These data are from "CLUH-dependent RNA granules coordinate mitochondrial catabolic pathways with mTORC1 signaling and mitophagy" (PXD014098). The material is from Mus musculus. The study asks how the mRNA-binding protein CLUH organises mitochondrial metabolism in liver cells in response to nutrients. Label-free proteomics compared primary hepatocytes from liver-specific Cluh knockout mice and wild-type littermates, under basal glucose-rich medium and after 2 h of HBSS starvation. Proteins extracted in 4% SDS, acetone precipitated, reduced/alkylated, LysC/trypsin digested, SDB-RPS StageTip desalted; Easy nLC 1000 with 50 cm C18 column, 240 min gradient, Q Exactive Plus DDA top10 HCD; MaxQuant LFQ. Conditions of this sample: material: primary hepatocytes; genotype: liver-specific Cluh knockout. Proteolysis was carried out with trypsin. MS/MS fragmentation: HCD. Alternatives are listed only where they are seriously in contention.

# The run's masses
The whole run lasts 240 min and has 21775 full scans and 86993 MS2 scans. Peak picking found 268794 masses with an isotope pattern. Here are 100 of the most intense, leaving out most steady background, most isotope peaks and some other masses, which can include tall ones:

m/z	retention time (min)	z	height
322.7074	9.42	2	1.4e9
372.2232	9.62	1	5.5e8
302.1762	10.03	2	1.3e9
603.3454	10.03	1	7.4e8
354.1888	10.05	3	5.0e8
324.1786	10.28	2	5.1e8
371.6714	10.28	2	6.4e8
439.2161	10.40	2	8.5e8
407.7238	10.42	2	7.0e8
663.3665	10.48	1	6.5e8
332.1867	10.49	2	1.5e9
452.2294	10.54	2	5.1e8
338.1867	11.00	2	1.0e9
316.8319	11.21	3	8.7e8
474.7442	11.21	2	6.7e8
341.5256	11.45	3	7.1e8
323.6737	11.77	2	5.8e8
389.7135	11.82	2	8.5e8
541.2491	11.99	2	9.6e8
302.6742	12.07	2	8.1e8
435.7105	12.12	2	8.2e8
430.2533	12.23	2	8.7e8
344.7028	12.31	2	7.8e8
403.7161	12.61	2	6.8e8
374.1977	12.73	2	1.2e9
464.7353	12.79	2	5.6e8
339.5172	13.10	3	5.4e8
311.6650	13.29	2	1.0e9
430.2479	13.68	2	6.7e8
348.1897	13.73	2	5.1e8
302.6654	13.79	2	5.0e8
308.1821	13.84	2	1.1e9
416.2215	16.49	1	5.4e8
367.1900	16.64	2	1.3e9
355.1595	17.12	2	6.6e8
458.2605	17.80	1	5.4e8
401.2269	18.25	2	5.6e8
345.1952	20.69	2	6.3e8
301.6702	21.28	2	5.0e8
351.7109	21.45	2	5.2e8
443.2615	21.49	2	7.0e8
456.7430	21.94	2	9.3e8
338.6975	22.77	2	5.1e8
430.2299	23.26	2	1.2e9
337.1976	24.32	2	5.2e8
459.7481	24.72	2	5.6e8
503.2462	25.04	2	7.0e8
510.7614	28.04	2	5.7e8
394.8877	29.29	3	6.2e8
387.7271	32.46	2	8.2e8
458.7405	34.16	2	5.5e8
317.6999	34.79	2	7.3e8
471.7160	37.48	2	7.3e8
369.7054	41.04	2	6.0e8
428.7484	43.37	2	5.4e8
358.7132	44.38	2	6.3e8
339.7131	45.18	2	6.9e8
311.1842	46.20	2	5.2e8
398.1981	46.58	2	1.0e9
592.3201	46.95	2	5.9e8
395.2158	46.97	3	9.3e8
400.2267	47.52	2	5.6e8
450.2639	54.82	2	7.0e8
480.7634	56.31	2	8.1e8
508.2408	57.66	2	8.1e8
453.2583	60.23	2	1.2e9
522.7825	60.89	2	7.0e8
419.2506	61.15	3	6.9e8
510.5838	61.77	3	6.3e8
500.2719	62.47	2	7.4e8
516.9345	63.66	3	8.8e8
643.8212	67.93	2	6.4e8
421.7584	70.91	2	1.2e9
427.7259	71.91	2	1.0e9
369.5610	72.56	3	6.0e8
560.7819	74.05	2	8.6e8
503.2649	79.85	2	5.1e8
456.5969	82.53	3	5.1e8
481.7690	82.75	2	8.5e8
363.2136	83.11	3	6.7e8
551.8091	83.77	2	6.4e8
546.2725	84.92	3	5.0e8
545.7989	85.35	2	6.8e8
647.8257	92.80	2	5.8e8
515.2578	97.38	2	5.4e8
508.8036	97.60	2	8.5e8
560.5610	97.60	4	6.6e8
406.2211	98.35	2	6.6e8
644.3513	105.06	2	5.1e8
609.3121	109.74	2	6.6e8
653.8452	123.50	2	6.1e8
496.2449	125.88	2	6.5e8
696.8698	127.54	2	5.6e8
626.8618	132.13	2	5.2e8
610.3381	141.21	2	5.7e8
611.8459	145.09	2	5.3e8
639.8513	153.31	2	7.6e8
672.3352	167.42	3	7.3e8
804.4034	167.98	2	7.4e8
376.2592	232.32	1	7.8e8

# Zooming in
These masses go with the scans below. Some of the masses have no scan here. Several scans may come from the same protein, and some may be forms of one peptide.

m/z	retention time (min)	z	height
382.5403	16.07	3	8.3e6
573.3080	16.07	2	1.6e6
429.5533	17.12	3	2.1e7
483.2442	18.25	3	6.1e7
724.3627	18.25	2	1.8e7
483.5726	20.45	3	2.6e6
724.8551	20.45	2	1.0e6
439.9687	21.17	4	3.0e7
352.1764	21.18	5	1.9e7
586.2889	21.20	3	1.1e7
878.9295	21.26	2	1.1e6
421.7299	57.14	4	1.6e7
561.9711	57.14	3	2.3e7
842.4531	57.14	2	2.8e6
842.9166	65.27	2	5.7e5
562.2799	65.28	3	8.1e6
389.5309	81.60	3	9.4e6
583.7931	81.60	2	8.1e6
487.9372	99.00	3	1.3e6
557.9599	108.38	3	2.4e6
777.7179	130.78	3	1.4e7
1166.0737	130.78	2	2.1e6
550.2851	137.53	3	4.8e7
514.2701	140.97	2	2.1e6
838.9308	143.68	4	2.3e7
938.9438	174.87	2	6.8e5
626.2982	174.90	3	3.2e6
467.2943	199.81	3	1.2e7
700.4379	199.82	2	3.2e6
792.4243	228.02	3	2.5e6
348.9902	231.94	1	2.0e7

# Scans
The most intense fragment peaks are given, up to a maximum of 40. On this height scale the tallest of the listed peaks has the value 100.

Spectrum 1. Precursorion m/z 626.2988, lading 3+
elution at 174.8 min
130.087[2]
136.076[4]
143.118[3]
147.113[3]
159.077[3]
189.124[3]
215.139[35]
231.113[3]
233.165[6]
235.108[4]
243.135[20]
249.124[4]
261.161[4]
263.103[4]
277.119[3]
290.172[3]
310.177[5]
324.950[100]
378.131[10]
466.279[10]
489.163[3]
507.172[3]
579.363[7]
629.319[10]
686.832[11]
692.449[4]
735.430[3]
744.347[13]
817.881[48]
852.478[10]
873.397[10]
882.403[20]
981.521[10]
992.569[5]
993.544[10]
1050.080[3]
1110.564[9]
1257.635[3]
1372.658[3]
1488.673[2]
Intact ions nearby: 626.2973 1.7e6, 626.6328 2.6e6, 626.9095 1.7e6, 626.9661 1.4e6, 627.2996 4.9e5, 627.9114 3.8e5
Possible identities:
1. IEFDDFEEC[Carbamidomethyl]LLRYK | near certain, 99%
From: NADH dehydrogenase [ubiquinone] iron-sulfur protein 5 (Ndufs5, Q99LY9)
Fragment matches:
817.881 → y12++
215.139 → a2
882.403 → y13++
243.135 → b2
744.347 → y11++
686.832 → y10++
981.521 → y7
629.319 → y9++
378.131 → int. FDD
466.279 → y3
873.397 → y13-H2O++
852.478 → y6
1110.564 → y8
579.363 → y4
310.177 → y2
263.103 → int. FD
692.449 → y5
235.108 → int. FD-CO
136.076 → imm. Y
249.124 → int. EF-CO
1257.635 → y9
147.113 → y1
507.172 → int. EFDD
1372.658 → y10
277.119 → int. EF
130.087 → y1-NH3

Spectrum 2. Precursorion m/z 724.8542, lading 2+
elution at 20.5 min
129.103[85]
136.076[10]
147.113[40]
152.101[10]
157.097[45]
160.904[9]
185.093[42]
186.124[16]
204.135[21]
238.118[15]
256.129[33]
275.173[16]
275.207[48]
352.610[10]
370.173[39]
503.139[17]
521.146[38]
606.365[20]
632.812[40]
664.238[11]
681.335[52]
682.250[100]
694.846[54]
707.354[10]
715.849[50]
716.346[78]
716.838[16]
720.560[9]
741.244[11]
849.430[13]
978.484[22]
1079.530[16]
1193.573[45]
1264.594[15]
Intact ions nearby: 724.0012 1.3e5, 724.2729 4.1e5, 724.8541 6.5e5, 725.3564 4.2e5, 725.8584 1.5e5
Possible identities:
1. SPANTQ[Deamidated]ENPAYKK | very likely, 95%
From: Peroxisomal acyl-coenzyme A oxidase 2 (Acox2, Q9QXD1)
Fragment matches:
129.103 → y1-H2O
716.346 → p-NH3++
681.335 → y12++
715.849 → p-H2O++
275.207 → y2
157.097 → a2
1193.573 → y10
185.093 → b2
147.113 → y1
632.812 → y11++
370.173 → b4
256.129 → b3
978.484 → y8
606.365 → y5
1079.530 → y9
238.118 → b3-H2O
1264.594 → y11
849.430 → y7
136.076 → imm. Y

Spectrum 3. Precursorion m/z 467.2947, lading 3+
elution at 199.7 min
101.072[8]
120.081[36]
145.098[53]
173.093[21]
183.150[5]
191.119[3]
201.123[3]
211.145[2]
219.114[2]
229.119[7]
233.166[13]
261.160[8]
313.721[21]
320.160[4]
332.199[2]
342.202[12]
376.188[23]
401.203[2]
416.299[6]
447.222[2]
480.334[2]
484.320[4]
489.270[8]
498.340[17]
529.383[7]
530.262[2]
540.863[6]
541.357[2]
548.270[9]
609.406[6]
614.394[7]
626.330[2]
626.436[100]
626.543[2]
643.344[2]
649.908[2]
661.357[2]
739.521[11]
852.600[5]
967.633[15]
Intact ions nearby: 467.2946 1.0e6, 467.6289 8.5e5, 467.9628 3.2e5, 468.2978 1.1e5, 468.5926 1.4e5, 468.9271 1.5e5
Possible identities:
1. TAFLDLLPLIRK | near certain, 99%
From: Peroxisomal acyl-coenzyme A oxidase 2 (Acox2, Q9QXD1)
Fragment matches:
626.436 → y5
145.098 → a2
120.081 → imm. F
376.188 → int. FLD
173.093 → b2
313.721 → y5++
967.633 → y8
233.166 → int. FL-CO
342.202 → int. LDL
739.521 → y6
548.270 → b5
489.270 → int. FLDL
261.160 → int. FL
614.394 → y10++
229.119 → int. LD
529.383 → y4
416.299 → y3
540.863 → y9++
609.406 → y5-NH3
852.600 → y7
183.150 → int. LP-CO
320.160 → b3
484.320 → y8++
201.123 → int. LD-CO
191.119 → int. AF-CO
219.114 → int. AF
447.222 → int. AFLD
643.344 → b6-H2O
530.262 → b5-H2O
211.145 → int. LP
661.357 → b6
332.199 → int. AFL
480.334 → int. PLIR
649.908 → y11++

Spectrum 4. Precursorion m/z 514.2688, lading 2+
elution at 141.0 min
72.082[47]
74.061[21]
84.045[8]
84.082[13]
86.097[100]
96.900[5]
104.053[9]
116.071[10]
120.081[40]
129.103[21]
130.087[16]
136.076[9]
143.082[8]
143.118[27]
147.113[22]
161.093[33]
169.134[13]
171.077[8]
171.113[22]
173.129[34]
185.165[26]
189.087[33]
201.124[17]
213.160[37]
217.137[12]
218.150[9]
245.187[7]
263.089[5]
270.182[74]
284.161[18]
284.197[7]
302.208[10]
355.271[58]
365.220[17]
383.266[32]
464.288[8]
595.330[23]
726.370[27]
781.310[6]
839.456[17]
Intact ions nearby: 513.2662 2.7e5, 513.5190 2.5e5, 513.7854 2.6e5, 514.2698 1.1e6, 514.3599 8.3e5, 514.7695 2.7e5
Possible identities:
1. TSLMMVFAK | near certain, 99%
From: Rho-related GTP-binding protein RhoD (Rhod, P97348)
Fragment matches:
86.097 → imm. L/I
72.082 → imm. V
120.081 → imm. F
189.087 → b2
161.093 → a2
726.370 → y6
595.330 → y5
147.113 → y1
129.103 → y1-H2O
74.061 → a1
284.161 → b3-H2O
839.456 → y7
365.220 → y3
201.124 → y2-NH3
130.087 → y1-NH3
84.082 → imm. K-NH3
104.053 → imm. M
218.150 → y2
464.288 → y4
171.077 → b2-H2O
263.089 → int. MM

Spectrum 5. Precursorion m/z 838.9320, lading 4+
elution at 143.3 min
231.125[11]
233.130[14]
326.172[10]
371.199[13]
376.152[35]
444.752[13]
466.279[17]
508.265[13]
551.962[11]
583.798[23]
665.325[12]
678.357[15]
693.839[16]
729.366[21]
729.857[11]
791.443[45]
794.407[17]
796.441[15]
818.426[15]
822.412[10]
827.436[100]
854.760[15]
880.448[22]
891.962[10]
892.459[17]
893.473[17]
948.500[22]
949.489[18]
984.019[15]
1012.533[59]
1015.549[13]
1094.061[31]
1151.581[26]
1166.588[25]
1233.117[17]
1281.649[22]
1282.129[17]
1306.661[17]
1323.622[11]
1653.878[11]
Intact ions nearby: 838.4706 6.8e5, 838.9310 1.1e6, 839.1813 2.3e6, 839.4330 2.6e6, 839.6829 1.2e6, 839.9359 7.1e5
Possible identities: unidentified

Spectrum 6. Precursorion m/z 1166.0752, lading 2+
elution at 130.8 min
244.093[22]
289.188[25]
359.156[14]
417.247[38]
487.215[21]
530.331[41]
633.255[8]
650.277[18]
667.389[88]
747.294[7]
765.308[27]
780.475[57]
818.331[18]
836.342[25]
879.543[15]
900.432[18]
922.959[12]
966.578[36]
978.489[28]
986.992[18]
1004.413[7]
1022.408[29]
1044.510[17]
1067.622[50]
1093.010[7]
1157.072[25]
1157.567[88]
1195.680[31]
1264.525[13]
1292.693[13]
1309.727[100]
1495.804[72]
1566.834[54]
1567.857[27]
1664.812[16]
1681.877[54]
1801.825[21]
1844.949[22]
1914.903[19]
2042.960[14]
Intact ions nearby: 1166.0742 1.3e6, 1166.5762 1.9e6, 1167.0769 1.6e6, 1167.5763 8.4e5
Possible identities:
1. SGVDQYDAWNQTSVIHLQAAK | near certain, 99%
From: Peroxisomal acyl-coenzyme A oxidase 2 (Acox2, Q9QXD1)
Fragment matches:
1309.727 → y12
667.389 → y6
1157.567 → p-NH3++
1495.804 → y13
780.475 → y7
1681.877 → y15
1566.834 → y14
1067.622 → y10
530.331 → y5
417.247 → y4
966.578 → y9
1195.680 → y11
978.489 → y17-NH3++
765.308 → b7
836.342 → b8
289.188 → y3
1157.072 → p-H2O++
1844.949 → y16
244.093 → int. DQ
1801.825 → b16
487.215 → b5
1914.903 → b17
986.992 → y17++
818.331 → b8-H2O
650.277 → b6
1044.510 → y18++
879.543 → y8
359.156 → b4
2042.960 → b18
1292.693 → y12-NH3
1264.525 → b11
922.959 → y16++
633.255 → b6-NH3
1093.010 → b20++
1004.413 → b9-H2O
747.294 → b7-H2O

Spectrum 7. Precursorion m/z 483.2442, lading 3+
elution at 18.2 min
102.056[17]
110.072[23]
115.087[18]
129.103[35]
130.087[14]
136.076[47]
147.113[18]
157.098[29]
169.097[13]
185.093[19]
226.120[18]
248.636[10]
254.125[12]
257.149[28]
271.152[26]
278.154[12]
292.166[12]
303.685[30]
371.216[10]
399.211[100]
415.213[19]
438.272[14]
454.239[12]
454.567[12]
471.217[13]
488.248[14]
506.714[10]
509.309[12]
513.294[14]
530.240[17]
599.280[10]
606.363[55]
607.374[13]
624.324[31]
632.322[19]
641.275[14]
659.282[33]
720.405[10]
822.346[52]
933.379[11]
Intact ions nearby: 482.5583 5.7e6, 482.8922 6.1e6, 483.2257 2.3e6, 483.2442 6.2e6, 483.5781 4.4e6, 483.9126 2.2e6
Against scan 2, this peptide measures about 0.98 Da lighter. Recurring here: scan 2's b2, y1 and y5. Shifted by that mass, divided by the ion's charge: that scan's y11++ to 632.322.
Possible identities:
1. SPANTQENPAYKK | near certain, 99%
From: Peroxisomal acyl-coenzyme A oxidase 2 (Acox2, Q9QXD1)
Fragment matches:
606.363 → y5
136.076 → imm. Y
129.103 → y1-H2O
303.685 → y5++
157.098 → a2
632.322 → y11++
185.093 → b2
147.113 → y1
102.056 → imm. E
130.087 → y1-NH3
438.272 → y3
471.217 → b5
509.309 → y4
599.280 → b6
720.405 → y6
Probably co-isolated: NRQPQYEDHMK (3+), giving b2 271.152, y2 278.154, b3 399.211, y3 415.213, y4 530.240, b5 624.324, y5 659.282, y6 822.346

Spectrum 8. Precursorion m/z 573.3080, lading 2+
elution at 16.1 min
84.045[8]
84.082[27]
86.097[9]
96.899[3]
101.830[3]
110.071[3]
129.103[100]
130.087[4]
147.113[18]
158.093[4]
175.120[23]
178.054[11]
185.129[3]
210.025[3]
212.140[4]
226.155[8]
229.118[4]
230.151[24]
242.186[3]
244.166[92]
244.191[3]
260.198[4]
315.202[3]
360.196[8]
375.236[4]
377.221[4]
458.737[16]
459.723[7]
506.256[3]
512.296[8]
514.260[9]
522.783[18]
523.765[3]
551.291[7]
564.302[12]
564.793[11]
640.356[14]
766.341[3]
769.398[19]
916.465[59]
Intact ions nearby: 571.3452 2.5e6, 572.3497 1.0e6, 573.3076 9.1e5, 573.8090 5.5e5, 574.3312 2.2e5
Possible identities:
1. TKFEQHTVR | near certain, 99%
From: Mitofusin-2 (Mfn2, Q80U63)
Fragment matches:
916.465 → y7
84.082 → imm. K-NH3
230.151 → b2
175.120 → y1
769.398 → y6
522.783 → y8++
458.737 → y7++
640.356 → y5
564.302 → p-H2O++
564.793 → p-NH3++
84.045 → imm. E-H2O
360.196 → b3-NH3
512.296 → y4
377.221 → b3
158.093 → y1-NH3
375.236 → y3
212.140 → b2-H2O
110.071 → imm. H

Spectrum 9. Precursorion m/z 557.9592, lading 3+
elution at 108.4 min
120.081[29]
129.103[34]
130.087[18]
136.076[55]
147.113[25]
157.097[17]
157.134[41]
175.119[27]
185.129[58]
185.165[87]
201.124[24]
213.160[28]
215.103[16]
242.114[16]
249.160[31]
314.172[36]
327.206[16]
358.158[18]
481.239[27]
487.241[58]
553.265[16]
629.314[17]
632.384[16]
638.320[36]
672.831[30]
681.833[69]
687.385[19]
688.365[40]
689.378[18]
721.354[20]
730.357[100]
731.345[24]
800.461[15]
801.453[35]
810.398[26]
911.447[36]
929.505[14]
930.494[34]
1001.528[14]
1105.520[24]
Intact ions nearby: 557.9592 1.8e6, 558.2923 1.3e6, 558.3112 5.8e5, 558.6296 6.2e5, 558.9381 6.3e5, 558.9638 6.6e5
Possible identities:
1. VLPSGIGHTTNC[Carbamidomethyl]FLR | near certain, 99%
From: Mitofusin-2 (Mfn2, Q80U63)
Fragment matches:
730.357 → y13++
185.165 → a2
681.833 → y12++
487.241 → y13+++
911.447 → y7
638.320 → y11++
672.831 → y12-H2O++
120.081 → imm. F
213.160 → b2
175.119 → y1
810.398 → y6
1105.520 → y9
721.354 → y13-H2O++
629.314 → y11-H2O++
242.114 → int. PSG
553.265 → y9++

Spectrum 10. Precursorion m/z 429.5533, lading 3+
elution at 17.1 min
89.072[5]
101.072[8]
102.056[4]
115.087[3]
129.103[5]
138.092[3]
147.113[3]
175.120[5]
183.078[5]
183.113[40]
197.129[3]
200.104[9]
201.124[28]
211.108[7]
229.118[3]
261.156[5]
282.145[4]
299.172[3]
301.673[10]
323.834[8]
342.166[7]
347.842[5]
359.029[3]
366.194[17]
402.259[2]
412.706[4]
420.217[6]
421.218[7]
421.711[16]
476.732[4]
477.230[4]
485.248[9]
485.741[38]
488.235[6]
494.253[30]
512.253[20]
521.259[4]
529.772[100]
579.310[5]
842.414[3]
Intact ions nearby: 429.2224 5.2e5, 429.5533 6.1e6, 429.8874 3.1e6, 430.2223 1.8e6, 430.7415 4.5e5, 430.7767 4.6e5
Possible identities: no peptide assigned

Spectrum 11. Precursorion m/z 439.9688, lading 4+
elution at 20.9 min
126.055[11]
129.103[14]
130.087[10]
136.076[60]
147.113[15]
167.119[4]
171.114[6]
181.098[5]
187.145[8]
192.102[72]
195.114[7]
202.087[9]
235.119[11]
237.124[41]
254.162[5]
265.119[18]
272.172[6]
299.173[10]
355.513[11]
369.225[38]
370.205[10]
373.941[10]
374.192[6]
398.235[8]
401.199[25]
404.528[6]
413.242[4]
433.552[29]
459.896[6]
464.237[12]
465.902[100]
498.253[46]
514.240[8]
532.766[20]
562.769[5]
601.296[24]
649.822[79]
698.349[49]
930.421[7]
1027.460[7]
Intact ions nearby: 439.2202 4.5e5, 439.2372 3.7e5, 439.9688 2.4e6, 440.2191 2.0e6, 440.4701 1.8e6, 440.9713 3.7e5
Possible identities:
1. YTPPPHHSGREEPRP | near certain, 99%
From: NADH dehydrogenase [ubiquinone] iron-sulfur protein 5 (Ndufs5, Q99LY9)
Fragment matches:
465.902 → y12+++
649.822 → y11++
136.076 → imm. Y
698.349 → y12++
498.253 → y13+++
237.124 → a2
369.225 → y3
433.552 → y11+++
401.199 → y10+++
601.296 → y10++
532.766 → y9++
265.119 → b2
464.237 → y8++
235.119 → int. PH
355.513 → y9+++
373.941 → y13++++
195.114 → int. PP
272.172 → y2
374.192 → y13++++ isotope
254.162 → y2-H2O
167.119 → int. PP-CO

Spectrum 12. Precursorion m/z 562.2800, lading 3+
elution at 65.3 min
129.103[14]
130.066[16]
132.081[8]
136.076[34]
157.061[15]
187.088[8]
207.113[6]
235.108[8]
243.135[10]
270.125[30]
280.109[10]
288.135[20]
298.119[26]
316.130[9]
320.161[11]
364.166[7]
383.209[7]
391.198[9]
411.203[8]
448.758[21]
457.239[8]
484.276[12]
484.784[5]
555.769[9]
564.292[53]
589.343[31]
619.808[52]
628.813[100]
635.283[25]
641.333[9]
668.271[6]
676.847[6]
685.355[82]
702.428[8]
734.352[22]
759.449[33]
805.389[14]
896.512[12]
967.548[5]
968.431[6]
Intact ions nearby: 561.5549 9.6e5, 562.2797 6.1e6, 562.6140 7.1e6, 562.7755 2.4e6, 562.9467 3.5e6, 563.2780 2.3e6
Possible identities:
1. EWIEC[Carbamidomethyl]AHGIGGTRAK | near certain, 99%
From: NADH dehydrogenase [ubiquinone] iron-sulfur protein 5 (Ndufs5, Q99LY9)
Fragment matches:
628.813 → y12++
685.355 → y13++
564.292 → y11++
619.808 → y12-H2O++
759.449 → y8
589.343 → y6
298.119 → b2-H2O
734.352 → b13++
448.758 → y9++
288.135 → a2
129.103 → y1-H2O
484.276 → y10++
896.512 → y9
243.135 → int. IE
316.130 → b2
702.428 → y7
457.239 → y13+++
411.203 → b3-H2O
676.847 → y13-NH3++
967.548 → y10

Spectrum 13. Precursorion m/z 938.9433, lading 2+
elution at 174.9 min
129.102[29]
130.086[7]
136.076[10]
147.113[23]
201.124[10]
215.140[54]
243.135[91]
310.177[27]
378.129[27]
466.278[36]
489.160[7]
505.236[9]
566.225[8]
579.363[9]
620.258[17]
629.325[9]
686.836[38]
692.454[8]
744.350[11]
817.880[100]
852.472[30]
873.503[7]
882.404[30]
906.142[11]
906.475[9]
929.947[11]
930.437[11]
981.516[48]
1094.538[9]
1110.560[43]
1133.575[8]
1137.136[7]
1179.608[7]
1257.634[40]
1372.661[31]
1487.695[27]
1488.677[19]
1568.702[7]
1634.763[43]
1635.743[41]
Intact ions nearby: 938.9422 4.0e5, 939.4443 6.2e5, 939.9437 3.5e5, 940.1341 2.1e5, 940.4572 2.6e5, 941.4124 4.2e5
The same neutral mass as scan 1, in a different charge state and at about the same time. Recurring here: that scan's y8, y9, y9++, y10, y10++, y11++, y12++ and y13++.
Possible identities:
1. IEFDDFEEC[Carbamidomethyl]LLRYK | near certain, 99%
From: NADH dehydrogenase [ubiquinone] iron-sulfur protein 5 (Ndufs5, Q99LY9)
Fragment matches:
817.880 → y12++
243.135 → b2
215.140 → a2
981.516 → y7
1110.560 → y8
1634.763 → y12
1257.634 → y9
686.836 → y10++
466.278 → y3
1372.661 → y10
852.472 → y6
882.404 → y13++
129.102 → y1-H2O
310.177 → y2
378.129 → int. FDD
1487.695 → y11
147.113 → y1
620.258 → b5
929.947 → p-H2O++
744.350 → y11++
930.437 → p-NH3++
136.076 → imm. Y
505.236 → b4
579.363 → y4
629.325 → y9++
692.454 → y5
130.086 → y1-NH3

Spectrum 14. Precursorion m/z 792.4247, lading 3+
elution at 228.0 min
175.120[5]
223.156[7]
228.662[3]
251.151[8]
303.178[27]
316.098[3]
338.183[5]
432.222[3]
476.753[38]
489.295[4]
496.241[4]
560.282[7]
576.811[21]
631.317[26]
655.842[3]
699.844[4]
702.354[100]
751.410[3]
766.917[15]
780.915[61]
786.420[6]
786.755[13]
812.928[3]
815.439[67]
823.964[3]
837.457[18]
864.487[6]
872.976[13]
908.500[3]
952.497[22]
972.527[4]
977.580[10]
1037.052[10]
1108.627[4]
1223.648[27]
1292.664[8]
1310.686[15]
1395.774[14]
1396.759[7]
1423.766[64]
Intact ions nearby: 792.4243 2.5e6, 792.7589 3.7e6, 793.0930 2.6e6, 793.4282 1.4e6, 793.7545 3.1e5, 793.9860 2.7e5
Possible identities:
1. [Gln->pyro-Glu]-QIAEAVRLIMDSLHIAAQEQR | near certain, 99%
From: Mitofusin-2 (Mfn2, Q80U63)
Fragment matches:
702.354 → y6
815.439 → y7
1423.766 → b13
780.915 → b14++
476.753 → y8++
1223.648 → b11
303.178 → y2
631.317 → y5
952.497 → y8
576.811 → y10++
837.457 → b15++
1310.686 → b12
1395.774 → a13
872.976 → b16++
786.755 → p-NH3+++
977.580 → b9
1037.052 → b19++
251.151 → int. LH
1292.664 → b12-H2O
560.282 → y4
223.156 → int. LH-CO
786.420 → p-H2O+++
338.183 → int. SLH
175.120 → y1
972.527 → b18++
489.295 → b9++
1108.627 → b10
699.844 → y12++
496.241 → b5
655.842 → b12++
908.500 → b17++
751.410 → b7
432.222 → y3
812.928 → y14++

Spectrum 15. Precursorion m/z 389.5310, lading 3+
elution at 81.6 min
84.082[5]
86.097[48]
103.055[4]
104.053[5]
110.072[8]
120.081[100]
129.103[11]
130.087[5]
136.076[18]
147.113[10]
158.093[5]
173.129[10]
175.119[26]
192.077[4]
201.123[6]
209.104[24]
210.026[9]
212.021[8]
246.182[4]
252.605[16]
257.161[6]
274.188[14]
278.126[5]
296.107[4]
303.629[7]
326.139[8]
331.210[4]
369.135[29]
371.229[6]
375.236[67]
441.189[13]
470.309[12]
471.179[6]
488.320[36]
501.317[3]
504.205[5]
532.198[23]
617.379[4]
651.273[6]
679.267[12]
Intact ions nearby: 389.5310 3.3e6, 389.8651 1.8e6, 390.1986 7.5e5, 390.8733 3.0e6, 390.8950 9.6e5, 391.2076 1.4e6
Possible identities:
1. AHC[Carbamidomethyl]YFLTVR | near certain, 99%
From: Peroxisomal acyl-coenzyme A oxidase 2 (Acox2, Q9QXD1)
Fragment matches:
120.081 → imm. F
375.236 → y3
86.097 → imm. L/I
488.320 → y4
369.135 → b3
175.119 → y1
209.104 → b2
532.198 → b4
136.076 → imm. Y
274.188 → y2
470.309 → y4-H2O
679.267 → b5
173.129 → int. TV-CO
110.072 → imm. H
651.273 → a5
201.123 → int. TV
257.161 → y2-NH3
504.205 → a4
158.093 → y1-NH3
617.379 → y5-H2O

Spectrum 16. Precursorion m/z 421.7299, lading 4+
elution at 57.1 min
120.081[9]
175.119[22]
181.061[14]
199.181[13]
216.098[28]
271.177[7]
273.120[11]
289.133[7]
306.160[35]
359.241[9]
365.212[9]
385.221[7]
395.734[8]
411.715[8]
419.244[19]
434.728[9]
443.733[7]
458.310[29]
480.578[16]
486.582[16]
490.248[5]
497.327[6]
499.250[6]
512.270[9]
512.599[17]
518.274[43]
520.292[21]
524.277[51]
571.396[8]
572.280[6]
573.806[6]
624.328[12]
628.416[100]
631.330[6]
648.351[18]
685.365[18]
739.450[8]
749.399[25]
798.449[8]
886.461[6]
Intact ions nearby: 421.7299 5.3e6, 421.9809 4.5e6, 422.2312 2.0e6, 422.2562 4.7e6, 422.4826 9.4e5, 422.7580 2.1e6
Possible identities:
1. LIRDATQHTQTLMR | near certain, 99%
From: Peroxisomal acyl-coenzyme A oxidase 2 (Acox2, Q9QXD1)
Fragment matches:
524.277 → y13+++
306.160 → y2
749.399 → y6
175.119 → y1
520.292 → y4
419.244 → y3
648.351 → y5
486.582 → y12+++
199.181 → a2
624.328 → b11-H2O++
434.728 → y7-H2O++
798.449 → b7
443.733 → y7++
385.221 → int. IRD
289.133 → y2-NH3
886.461 → y7
631.330 → y5-NH3
573.806 → b10-H2O++
499.250 → y8-NH3++
Probably co-isolated: SQGIVLAR (2+), giving b2 216.098, b3 273.120, y3 359.241, y4 458.310, y5 571.396, y6 628.416

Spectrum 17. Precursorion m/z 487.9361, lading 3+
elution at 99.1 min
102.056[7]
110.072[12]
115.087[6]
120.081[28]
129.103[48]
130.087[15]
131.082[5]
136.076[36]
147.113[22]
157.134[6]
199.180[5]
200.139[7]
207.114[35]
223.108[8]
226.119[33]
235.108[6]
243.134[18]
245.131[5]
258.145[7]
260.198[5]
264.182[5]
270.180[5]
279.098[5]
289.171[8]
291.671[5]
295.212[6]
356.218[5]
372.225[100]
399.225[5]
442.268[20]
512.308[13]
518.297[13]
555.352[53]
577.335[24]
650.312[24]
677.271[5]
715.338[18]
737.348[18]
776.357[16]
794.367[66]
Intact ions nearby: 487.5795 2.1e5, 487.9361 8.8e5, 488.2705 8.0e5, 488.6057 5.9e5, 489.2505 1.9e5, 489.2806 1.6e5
Possible identities:
1. AKIELLGSYDPQK | near certain, 99%
From: Low molecular weight phosphotyrosine protein phosphatase (Acp1, Q9D358)
Fragment matches:
372.225 → y3
794.367 → y7
555.352 → b5
129.103 → y1-H2O
136.076 → imm. Y
226.119 → int. PQ
650.312 → y5
147.113 → y1
442.268 → b4
243.134 → int. IE
737.348 → y6
776.357 → y7-H2O
130.087 → y1-NH3
200.139 → b2
258.145 → y2-NH3
102.056 → imm. E
295.212 → b3-H2O
356.218 → int. IEL
279.098 → int. YD

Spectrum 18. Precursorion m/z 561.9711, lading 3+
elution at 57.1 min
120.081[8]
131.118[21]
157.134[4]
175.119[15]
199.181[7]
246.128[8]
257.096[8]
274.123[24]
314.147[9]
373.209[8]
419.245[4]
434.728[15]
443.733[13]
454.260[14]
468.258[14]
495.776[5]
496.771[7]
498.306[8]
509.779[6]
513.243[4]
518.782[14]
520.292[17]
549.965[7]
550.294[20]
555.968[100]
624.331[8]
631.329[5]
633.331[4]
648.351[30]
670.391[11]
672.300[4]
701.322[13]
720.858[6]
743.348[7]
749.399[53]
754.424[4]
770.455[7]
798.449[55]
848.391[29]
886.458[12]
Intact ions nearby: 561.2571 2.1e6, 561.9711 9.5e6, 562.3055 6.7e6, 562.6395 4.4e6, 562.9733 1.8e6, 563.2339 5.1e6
The same neutral mass as scan 16, at another charge and at about the same time. Recurring here: that scan's b7, y1, y3, y4, y5, y6, y7 and y7++.
Possible identities:
1. LIRDATQHTQTLMR | near certain, 99%
From: Peroxisomal acyl-coenzyme A oxidase 2 (Acox2, Q9QXD1)
Fragment matches:
555.968 → p-H2O+++
798.449 → b7
749.399 → y6
648.351 → y5
520.292 → y4
175.119 → y1
434.728 → y7-H2O++
468.258 → b8++
518.782 → b9++
443.733 → y7++
886.458 → y7
670.391 → b6
498.306 → b4
624.331 → b11-H2O++
770.455 → a7
199.181 → a2
720.858 → y12-NH3++
509.779 → b9-H2O++
631.329 → y5-NH3
419.245 → y3
633.331 → b11++

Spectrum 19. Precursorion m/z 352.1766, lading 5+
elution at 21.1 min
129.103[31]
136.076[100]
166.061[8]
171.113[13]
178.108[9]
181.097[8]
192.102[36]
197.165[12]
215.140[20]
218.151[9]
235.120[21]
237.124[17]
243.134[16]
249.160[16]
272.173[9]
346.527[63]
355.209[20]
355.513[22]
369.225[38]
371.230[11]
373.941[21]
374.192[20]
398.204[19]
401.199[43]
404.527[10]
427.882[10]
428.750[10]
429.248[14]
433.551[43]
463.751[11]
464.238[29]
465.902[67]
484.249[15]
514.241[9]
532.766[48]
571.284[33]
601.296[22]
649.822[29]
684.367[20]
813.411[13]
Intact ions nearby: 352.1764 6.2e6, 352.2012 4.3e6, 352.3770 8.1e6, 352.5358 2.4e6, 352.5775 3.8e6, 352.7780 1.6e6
Same neutral mass as scan 11, at another charge and at about the same time. Recurring here: scan 11's y8++, y9++, y9+++, y10++, y10+++, y11++, y11+++ and y12+++.
Possible identities:
1. YTPPPHHSGREEPRP | near certain, 99%
From: NADH dehydrogenase [ubiquinone] iron-sulfur protein 5 (Ndufs5, Q99LY9)
Fragment matches:
136.076 → imm. Y
465.902 → y12+++
532.766 → y9++
433.551 → y11+++
401.199 → y10+++
369.225 → y3
649.822 → y11++
464.238 → y8++
601.296 → y10++
355.513 → y9+++
235.120 → int. PH
237.124 → a2
272.173 → y2

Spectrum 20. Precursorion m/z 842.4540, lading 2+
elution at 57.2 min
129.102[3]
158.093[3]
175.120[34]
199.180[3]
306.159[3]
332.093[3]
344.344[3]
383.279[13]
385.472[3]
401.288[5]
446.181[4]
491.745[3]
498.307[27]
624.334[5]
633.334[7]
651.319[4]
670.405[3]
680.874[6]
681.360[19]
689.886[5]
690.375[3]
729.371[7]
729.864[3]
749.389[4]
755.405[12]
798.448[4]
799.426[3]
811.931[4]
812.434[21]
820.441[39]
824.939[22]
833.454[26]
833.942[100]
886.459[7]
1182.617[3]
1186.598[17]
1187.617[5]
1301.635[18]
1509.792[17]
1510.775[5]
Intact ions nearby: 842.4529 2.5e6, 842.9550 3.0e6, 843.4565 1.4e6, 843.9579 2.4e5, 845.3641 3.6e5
The same neutral mass as scan 18, in a different charge state and at about the same time. Recurring here: that scan's b4, b7, b11++, y1, y6 and y7.
Possible identities:
1. LIRDATQHTQTLMR | near certain, 99%
From: Peroxisomal acyl-coenzyme A oxidase 2 (Acox2, Q9QXD1)
Fragment matches:
833.942 → p-NH3++
175.120 → y1
498.307 → b4
833.454 → p-H2O++
681.360 → b12-NH3++
1301.635 → y11
1509.792 → b13
1186.598 → y10
383.279 → b3
755.405 → b13++
729.371 → y12++
633.334 → b11++
886.459 → y7
680.874 → b12-H2O++
624.334 → b11-H2O++
689.886 → b12++
798.448 → b7
749.389 → y6
651.319 → y11++
306.159 → y2
199.180 → a2
158.093 → y1-NH3

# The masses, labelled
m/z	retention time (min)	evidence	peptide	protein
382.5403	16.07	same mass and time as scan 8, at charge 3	TKFEQHTVR	Mfn2
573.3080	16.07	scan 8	TKFEQHTVR	Mfn2
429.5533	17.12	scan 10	unassigned	-
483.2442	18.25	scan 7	SPANTQENPAYKK	Acox2
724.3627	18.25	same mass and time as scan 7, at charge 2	SPANTQENPAYKK	Acox2
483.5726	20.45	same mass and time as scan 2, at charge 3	SPANTQ[Deamidated]ENPAYKK	Acox2
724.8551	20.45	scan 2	SPANTQ[Deamidated]ENPAYKK	Acox2
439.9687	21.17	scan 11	YTPPPHHSGREEPRP	Ndufs5
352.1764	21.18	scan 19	YTPPPHHSGREEPRP	Ndufs5
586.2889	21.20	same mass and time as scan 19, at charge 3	YTPPPHHSGREEPRP	Ndufs5
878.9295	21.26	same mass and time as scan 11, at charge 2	YTPPPHHSGREEPRP	Ndufs5
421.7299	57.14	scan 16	LIRDATQHTQTLMR	Acox2
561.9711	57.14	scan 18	LIRDATQHTQTLMR	Acox2
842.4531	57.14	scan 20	LIRDATQHTQTLMR	Acox2
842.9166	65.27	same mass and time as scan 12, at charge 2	EWIEC[Carbamidomethyl]AHGIGGTRAK	Ndufs5
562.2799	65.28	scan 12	EWIEC[Carbamidomethyl]AHGIGGTRAK	Ndufs5
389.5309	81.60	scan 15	AHC[Carbamidomethyl]YFLTVR	Acox2
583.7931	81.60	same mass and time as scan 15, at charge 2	AHC[Carbamidomethyl]YFLTVR	Acox2
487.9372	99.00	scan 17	AKIELLGSYDPQK	Acp1
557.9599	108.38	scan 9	VLPSGIGHTTNC[Carbamidomethyl]FLR	Mfn2
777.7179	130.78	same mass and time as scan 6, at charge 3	SGVDQYDAWNQTSVIHLQAAK	Acox2
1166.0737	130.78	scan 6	SGVDQYDAWNQTSVIHLQAAK	Acox2
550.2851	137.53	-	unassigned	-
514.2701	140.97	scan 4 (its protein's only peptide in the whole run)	TSLMMVFAK	Rhod (rests on one peptide)
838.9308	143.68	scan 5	unassigned	-
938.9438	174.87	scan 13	IEFDDFEEC[Carbamidomethyl]LLRYK	Ndufs5
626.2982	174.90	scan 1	IEFDDFEEC[Carbamidomethyl]LLRYK	Ndufs5
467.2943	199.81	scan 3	TAFLDLLPLIRK	Acox2
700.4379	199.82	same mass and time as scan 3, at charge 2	TAFLDLLPLIRK	Acox2
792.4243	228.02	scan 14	[Gln->pyro-Glu]-QIAEAVRLIMDSLHIAAQEQR	Mfn2
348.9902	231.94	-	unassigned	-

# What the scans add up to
- Scans 1, 11, 12, 13 and 19: 3 peptides of NADH dehydrogenase [ubiquinone] iron-sulfur protein 5 (Ndufs5, Q99LY9). These scans cover residues 39-53, 58-71 and 92-106 of its 106 residues.
- Scans 2, 3, 6, 7, 15, 16, 18 and 20: 5 peptides of Peroxisomal acyl-coenzyme A oxidase 2 (Acox2, Q9QXD1). These scans cover residues 510-553, 607-618 and 656-668 of its 681 residues.
- Scans 8, 9 and 14: 3 peptides of Mitofusin-2 (Mfn2, Q80U63). These scans cover residues 121-135, 356-364 and 367-387 of its 757 residues.